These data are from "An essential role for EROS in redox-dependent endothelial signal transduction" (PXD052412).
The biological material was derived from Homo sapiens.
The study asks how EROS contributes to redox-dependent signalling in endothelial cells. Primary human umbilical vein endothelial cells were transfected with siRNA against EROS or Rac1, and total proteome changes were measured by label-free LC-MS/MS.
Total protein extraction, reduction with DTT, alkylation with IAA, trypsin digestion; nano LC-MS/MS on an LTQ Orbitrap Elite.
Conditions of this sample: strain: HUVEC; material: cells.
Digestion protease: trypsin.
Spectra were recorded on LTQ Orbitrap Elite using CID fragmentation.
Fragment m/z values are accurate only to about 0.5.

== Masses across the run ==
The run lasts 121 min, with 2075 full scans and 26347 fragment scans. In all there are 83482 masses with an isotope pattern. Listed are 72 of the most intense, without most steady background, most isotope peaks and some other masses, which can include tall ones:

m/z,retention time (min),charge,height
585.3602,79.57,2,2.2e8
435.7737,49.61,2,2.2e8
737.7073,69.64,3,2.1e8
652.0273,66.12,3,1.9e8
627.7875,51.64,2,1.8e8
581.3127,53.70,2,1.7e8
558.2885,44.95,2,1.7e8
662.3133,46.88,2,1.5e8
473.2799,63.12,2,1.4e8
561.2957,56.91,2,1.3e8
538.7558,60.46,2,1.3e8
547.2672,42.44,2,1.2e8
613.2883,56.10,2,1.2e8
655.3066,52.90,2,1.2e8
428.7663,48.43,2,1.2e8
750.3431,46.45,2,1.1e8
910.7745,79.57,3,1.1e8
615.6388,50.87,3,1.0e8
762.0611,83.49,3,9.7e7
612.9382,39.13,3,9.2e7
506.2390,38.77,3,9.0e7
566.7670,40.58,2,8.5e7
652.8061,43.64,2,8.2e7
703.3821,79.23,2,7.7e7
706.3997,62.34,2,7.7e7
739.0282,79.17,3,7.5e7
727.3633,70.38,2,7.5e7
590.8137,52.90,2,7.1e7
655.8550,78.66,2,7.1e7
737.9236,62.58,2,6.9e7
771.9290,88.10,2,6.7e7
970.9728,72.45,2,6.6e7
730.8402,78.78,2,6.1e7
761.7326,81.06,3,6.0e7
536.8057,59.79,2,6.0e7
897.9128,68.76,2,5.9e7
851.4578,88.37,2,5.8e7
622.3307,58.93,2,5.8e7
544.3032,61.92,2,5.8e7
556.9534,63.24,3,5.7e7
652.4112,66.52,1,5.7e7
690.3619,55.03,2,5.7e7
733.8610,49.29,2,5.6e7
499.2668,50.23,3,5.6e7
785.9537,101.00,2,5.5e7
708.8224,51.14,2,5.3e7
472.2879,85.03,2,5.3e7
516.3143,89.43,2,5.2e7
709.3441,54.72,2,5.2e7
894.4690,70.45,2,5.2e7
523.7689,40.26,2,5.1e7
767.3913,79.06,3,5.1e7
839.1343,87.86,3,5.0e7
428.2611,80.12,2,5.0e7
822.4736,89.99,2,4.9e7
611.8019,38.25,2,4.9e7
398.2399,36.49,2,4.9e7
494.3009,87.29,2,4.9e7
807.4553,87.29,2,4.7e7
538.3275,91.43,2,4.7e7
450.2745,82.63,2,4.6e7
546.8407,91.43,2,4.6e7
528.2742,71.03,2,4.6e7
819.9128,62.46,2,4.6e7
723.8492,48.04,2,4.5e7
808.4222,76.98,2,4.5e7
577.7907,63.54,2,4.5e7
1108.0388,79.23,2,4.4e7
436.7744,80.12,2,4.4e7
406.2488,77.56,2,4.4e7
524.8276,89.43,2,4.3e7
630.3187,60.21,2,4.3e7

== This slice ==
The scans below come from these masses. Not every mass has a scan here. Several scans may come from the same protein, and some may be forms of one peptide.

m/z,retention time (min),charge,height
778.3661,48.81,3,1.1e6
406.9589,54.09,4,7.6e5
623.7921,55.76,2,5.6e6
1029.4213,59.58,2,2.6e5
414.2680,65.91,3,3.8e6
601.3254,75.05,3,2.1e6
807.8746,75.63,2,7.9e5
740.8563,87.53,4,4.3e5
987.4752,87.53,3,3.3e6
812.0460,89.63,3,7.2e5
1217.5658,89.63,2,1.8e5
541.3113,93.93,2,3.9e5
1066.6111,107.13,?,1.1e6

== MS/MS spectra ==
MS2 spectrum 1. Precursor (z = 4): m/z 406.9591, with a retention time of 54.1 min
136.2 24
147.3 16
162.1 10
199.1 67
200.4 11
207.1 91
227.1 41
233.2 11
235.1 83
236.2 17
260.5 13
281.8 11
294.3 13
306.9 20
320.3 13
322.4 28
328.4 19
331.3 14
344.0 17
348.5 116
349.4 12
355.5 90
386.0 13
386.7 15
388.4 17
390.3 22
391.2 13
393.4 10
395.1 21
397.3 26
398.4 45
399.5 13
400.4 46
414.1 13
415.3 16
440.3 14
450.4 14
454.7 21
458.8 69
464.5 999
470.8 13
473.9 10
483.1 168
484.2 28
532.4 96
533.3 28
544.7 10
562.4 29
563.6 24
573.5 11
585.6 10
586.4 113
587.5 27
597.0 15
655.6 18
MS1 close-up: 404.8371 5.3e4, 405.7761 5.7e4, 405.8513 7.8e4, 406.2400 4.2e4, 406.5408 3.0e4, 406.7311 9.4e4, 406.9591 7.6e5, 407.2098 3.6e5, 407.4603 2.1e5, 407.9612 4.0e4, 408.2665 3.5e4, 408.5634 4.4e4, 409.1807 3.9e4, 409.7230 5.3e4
Fragment annotation: [(397.3, "y3 +HIK"), (199.1, "y3^2"), (483.1, "y8^2"), (532.4, "y9^2 +V"), (355.5, "y9^3"), (464.5, "y12^3 +PTE"), (235.1, "b2 +YA"), (562.4, "b5 +PTE"), (207.1, "a2")]
Peptide: YAPTEVGLHEMHIK
Confidence: high
Could also be: none
Protein: Filamin-B (FLNB, O75369)

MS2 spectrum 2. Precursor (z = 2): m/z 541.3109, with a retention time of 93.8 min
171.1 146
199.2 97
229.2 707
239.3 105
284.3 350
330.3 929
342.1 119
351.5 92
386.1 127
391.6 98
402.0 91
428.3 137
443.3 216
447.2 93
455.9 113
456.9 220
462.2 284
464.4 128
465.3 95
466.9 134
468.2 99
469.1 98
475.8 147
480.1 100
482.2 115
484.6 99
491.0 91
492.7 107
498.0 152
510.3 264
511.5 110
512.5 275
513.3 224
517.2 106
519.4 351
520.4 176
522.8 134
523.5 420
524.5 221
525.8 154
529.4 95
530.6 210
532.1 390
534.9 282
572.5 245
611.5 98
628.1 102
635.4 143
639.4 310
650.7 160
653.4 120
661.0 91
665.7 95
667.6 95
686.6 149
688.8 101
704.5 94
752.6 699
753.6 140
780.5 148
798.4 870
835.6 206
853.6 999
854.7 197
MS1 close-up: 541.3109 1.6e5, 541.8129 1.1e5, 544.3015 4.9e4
Fragment annotation: [(229.2, "y2 +PL"), (330.3, "y3 +T"), (443.3, "y4 +L"), (572.5, "y5 +E"), (798.4, "y7 +PE"), (171.1, "b2 +GL"), (284.3, "b3 +L"), (510.3, "b5 +PE"), (639.4, "b6 +E"), (752.6, "b7 +L"), (853.6, "b8 +T"), (835.6, "b8-H2O"), (532.1, "prec-H2O^2"), (511.5, "b5 13C"), (753.6, "b7 13C"), (854.7, "b8 13C")]
Peptide: GLLPEELTPL
Confidence: high
Could also be: none
Protein: Electron transfer flavoprotein subunit alpha, mitochondrial (ETFA, P13804)

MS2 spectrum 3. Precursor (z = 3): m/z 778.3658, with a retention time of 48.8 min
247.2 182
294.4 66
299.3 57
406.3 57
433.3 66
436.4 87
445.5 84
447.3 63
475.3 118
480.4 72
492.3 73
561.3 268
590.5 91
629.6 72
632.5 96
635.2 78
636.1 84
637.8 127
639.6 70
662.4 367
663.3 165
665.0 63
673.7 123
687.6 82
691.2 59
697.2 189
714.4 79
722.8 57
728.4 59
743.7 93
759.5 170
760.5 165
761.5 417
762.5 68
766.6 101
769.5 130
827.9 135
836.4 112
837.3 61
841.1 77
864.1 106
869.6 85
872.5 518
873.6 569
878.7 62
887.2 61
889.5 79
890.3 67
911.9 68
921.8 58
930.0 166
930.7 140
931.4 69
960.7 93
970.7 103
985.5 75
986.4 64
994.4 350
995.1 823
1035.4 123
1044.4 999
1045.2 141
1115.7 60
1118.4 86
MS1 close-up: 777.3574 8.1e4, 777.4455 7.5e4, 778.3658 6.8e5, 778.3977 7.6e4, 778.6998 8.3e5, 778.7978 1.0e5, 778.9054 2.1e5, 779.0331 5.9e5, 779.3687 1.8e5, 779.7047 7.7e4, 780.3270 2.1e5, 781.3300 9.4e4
Fragment annotation: [(561.3, "y5"), (662.4, "y6 +T"), (761.5, "y7 +V"), (889.5, "y8 +Q"), (445.5, "y8^2"), (960.7, "y9 +A"), (673.7, "y12^2 +KEE"), (759.5, "y14^2 +GN"), (872.5, "y16^2 +PE"), (930.0, "y17^2 +D"), (994.4, "y18^2 +E"), (1044.4, "y19^2 +V"), (247.2, "b2 +VF"), (475.3, "b4 +VE"), (590.5, "b5 +D"), (873.6, "b8 +PEG"), (1115.7, "b10 +NK"), (836.4, "b15^2"), (887.2, "b16^2 +T"), (665.0, "y12-H2O^2"), (687.6, "b12^2 or b6"), (663.3, "y6 13C"), (762.5, "y7 13C")]
Peptide: VFVEDPEGNKEEAQVTPDSDK
Confidence: high
Could also be: none
Protein: Filamin-B (FLNB, O75369)

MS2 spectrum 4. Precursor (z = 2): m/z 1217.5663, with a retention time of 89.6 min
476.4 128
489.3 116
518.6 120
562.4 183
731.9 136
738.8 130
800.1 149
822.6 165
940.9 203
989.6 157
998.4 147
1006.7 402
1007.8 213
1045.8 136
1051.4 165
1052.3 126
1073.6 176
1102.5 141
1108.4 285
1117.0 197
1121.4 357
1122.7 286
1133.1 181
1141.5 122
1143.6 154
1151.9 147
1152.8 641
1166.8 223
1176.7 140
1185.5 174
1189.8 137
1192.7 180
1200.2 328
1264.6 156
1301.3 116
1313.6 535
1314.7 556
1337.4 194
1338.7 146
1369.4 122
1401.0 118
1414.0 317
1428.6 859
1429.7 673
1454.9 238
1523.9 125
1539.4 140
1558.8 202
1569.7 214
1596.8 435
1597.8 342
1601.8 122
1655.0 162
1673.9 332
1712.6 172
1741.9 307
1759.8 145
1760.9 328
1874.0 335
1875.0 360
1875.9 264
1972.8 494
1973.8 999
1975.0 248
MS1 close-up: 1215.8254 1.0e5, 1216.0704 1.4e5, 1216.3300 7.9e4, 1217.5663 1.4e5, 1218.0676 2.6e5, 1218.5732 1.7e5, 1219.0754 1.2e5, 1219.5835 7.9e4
Fragment annotation: [(1121.4, "y12"), (1428.6, "y15 +HGI"), (1759.8, "y18 +SDE"), (562.4, "b4"), (1143.6, "b9"), (1313.6, "b11 +GI"), (1596.8, "b14 +DPA"), (1874.0, "b17 +GGY"), (1972.8, "b18 +V"), (1151.9, "b22^2"), (1429.7, "y15 13C"), (1597.8, "b14 13C"), (1875.0, "b17 13C")]
Peptide: FWEVISDEHGIDPAGGYVGDSAL
Confidence: high
Could also be: none
Protein: Tubulin beta-6 chain (TUBB6, Q9BUF5)

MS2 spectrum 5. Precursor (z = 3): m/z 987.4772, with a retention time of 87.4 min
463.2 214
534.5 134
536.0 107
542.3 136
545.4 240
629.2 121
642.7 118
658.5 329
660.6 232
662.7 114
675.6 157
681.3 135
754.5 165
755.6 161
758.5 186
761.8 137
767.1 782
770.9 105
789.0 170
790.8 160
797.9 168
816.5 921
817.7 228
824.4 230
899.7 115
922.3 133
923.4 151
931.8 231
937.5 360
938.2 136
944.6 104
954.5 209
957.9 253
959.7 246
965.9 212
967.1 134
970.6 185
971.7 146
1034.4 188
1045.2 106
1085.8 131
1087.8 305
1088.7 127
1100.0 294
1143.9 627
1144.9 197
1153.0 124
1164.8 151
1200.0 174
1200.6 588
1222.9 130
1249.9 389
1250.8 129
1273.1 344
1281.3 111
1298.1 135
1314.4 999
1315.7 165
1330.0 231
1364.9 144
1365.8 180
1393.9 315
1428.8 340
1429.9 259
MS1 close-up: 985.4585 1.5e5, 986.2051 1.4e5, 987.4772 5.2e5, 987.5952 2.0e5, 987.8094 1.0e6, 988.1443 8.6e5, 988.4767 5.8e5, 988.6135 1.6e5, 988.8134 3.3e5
Fragment annotation: [(545.4, "y4"), (658.5, "y5 +L"), (816.5, "y7 +SA"), (1087.8, "y10 +VGD"), (1364.9, "y13 +GGY"), (767.1, "y15^2 +PA"), (824.4, "y16^2 +D"), (1100.0, "y21^2"), (1143.9, "y22^2 +S"), (1249.9, "y24^2 +VI"), (1314.4, "y25^2 +E"), (463.2, "b3 +FWE"), (1200.6, "b10"), (1428.8, "b12 +ID"), (937.5, "b17^2"), (1393.9, "b26^2"), (970.6, "y9-H2O"), (754.5, "b13-H2O^2"), (817.7, "y7 13C"), (971.7, "y9-H2O 13C"), (1088.7, "y10 13C"), (1429.9, "b12 13C")]
Peptide: FWEVISDEHGIDPAGGYVGDSALQLER
Confidence: high
Could also be: none
Protein: Tubulin beta-6 chain (TUBB6, Q9BUF5)

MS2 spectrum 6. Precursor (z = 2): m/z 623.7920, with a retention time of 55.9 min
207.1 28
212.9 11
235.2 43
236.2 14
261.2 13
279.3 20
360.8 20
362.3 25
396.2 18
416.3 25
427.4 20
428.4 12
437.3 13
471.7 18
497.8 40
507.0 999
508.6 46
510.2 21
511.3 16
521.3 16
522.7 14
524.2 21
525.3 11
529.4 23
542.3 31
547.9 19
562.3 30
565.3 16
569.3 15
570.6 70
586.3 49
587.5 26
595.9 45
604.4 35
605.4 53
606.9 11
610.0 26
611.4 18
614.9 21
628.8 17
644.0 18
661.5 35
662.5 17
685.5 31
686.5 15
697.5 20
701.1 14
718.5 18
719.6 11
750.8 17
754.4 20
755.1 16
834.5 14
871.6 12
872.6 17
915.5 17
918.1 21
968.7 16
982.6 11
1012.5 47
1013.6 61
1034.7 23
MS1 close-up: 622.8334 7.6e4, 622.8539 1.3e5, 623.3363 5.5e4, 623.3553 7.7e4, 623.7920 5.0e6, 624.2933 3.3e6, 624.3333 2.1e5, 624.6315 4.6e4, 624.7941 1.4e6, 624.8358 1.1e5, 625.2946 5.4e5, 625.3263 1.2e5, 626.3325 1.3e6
Fragment annotation: [(416.3, "y3 +HEM"), (529.4, "y4 +L"), (586.3, "y5 +G"), (685.5, "y6 +V"), (1012.5, "y9 +PTE"), (507.0, "y9^2"), (542.3, "y10^2 +A"), (235.2, "b2 +YA"), (562.3, "b5 +PTE"), (661.5, "b6 +V"), (207.1, "a2"), (614.9, "prec-H2O^2"), (662.5, "b6 13C"), (686.5, "y6 13C")]
Peptide: YAPTEVGLHEM
Confidence: high
Could also be: none
Protein: Filamin-B (FLNB, O75369)

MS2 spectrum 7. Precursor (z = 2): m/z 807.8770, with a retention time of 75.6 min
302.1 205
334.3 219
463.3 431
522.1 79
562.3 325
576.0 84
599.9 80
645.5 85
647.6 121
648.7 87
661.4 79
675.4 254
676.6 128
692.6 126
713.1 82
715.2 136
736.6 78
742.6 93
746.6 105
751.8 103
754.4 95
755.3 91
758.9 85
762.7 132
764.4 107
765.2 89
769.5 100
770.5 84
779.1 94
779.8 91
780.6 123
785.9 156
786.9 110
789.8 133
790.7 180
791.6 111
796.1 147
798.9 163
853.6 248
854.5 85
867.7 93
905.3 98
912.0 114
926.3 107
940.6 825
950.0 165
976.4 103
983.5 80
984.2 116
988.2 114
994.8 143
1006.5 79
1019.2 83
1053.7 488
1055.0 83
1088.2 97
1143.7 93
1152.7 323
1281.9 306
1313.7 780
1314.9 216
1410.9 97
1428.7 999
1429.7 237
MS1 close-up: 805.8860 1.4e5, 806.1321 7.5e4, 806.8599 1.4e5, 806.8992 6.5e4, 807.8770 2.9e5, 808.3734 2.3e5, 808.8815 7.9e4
Against scan 4, the neutral mass is about 819.38 Da lighter. The peaks in common include that scan's b4, b9 and b11. Shifted by that mass: scan 4's y12 to 302.1 (y3 here), y18 to 940.6 (y9 here).
Fragment annotation: [(302.1, "y3 +DPA"), (853.6, "y8"), (940.6, "y9 +S"), (1053.7, "y10 +I"), (1152.7, "y11 +V"), (1281.9, "y12 +E"), (334.3, "b2 +FW"), (463.3, "b3 +E"), (562.3, "b4 +V"), (675.4, "b5 +I"), (762.7, "b6 +S"), (1006.5, "b8 +DE"), (1143.7, "b9 +H"), (1313.7, "b11 +GI"), (1428.7, "b12 +D"), (715.2, "b12^2"), (647.6, "a5"), (798.9, "prec-H2O^2"), (676.6, "b5 13C"), (854.5, "y8 13C"), (1314.9, "b11 13C"), (1429.7, "b12 13C")]
Peptide: FWEVISDEHGIDPA
Confidence: high
Could also be: none
Protein: Tubulin beta-6 chain (TUBB6, Q9BUF5)

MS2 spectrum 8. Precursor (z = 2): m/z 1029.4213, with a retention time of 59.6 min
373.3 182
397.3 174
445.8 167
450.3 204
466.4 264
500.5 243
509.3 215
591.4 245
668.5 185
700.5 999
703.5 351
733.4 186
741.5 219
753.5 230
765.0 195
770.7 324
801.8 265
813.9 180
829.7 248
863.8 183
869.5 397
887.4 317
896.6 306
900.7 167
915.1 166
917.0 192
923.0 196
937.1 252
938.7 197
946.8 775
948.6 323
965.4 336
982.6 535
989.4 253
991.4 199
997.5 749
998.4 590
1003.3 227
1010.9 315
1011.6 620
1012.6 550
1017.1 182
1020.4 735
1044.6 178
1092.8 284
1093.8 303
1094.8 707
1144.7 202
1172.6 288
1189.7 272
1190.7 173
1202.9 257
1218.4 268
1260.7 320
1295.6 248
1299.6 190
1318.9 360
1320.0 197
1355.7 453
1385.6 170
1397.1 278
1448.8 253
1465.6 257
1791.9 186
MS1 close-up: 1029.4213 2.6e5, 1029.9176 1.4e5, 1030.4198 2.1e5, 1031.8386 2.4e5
Fragment annotation: [(869.5, "y7"), (1355.7, "y11"), (703.5, "b7"), (1189.7, "b11"), (1791.9, "b16"), (1172.6, "b11-NH3"), (1020.4, "prec-H2O^2"), (1190.7, "b11 13C")]
Peptide: QGMDLSANQDEETDQETF
Confidence: low
Could also be: none
Protein: Fascin (FSCN1, Q16658), if the peptide is right

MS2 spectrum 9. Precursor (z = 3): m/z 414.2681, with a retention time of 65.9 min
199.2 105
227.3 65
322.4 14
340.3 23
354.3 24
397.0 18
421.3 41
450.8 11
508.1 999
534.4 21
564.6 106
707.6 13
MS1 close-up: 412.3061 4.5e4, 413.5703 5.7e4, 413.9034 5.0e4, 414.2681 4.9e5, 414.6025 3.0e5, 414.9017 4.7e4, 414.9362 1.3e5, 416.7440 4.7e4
Fragment annotation: [(322.4, "y2 +FR"), (421.3, "y3 +V"), (534.4, "y4 +I"), (508.1, "y8^2"), (564.6, "y9^2 +I"), (227.3, "b2 +LI"), (707.6, "b6"), (354.3, "b6^2"), (199.2, "a2")]
Peptide: LINRPIIVFR
Confidence: high
Could also be: none
Protein: Fascin (FSCN1, Q16658)

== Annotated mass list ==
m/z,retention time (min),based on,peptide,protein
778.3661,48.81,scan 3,VFVEDPEGNKEEAQVTPDSDK,FLNB
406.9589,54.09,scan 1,YAPTEVGLHEMHIK,FLNB
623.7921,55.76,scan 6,YAPTEVGLHEM,FLNB
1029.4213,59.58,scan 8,QGMDLSANQDEETDQETF (only a guess),"FSCN1, if the peptide is right"
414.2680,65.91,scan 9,LINRPIIVFR,FSCN1
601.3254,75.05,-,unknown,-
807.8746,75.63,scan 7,FWEVISDEHGIDPA,TUBB6
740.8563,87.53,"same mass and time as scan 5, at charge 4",FWEVISDEHGIDPAGGYVGDSALQLER,TUBB6
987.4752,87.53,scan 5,FWEVISDEHGIDPAGGYVGDSALQLER,TUBB6
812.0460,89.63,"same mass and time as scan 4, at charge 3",FWEVISDEHGIDPAGGYVGDSAL,TUBB6
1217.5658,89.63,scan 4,FWEVISDEHGIDPAGGYVGDSAL,TUBB6
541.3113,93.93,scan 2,GLLPEELTPL,ETFA
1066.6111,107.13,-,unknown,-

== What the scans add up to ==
- Scans 1, 3 and 6: 3 peptides of Filamin-B (FLNB, O75369). These scans cover residues 291-311 and 1788-1801 of its 2602 residues.
- Scans 4, 5 and 7: 3 peptides of Tubulin beta-6 chain (TUBB6, Q9BUF5). These scans cover residues 20-46 of its 446 residues.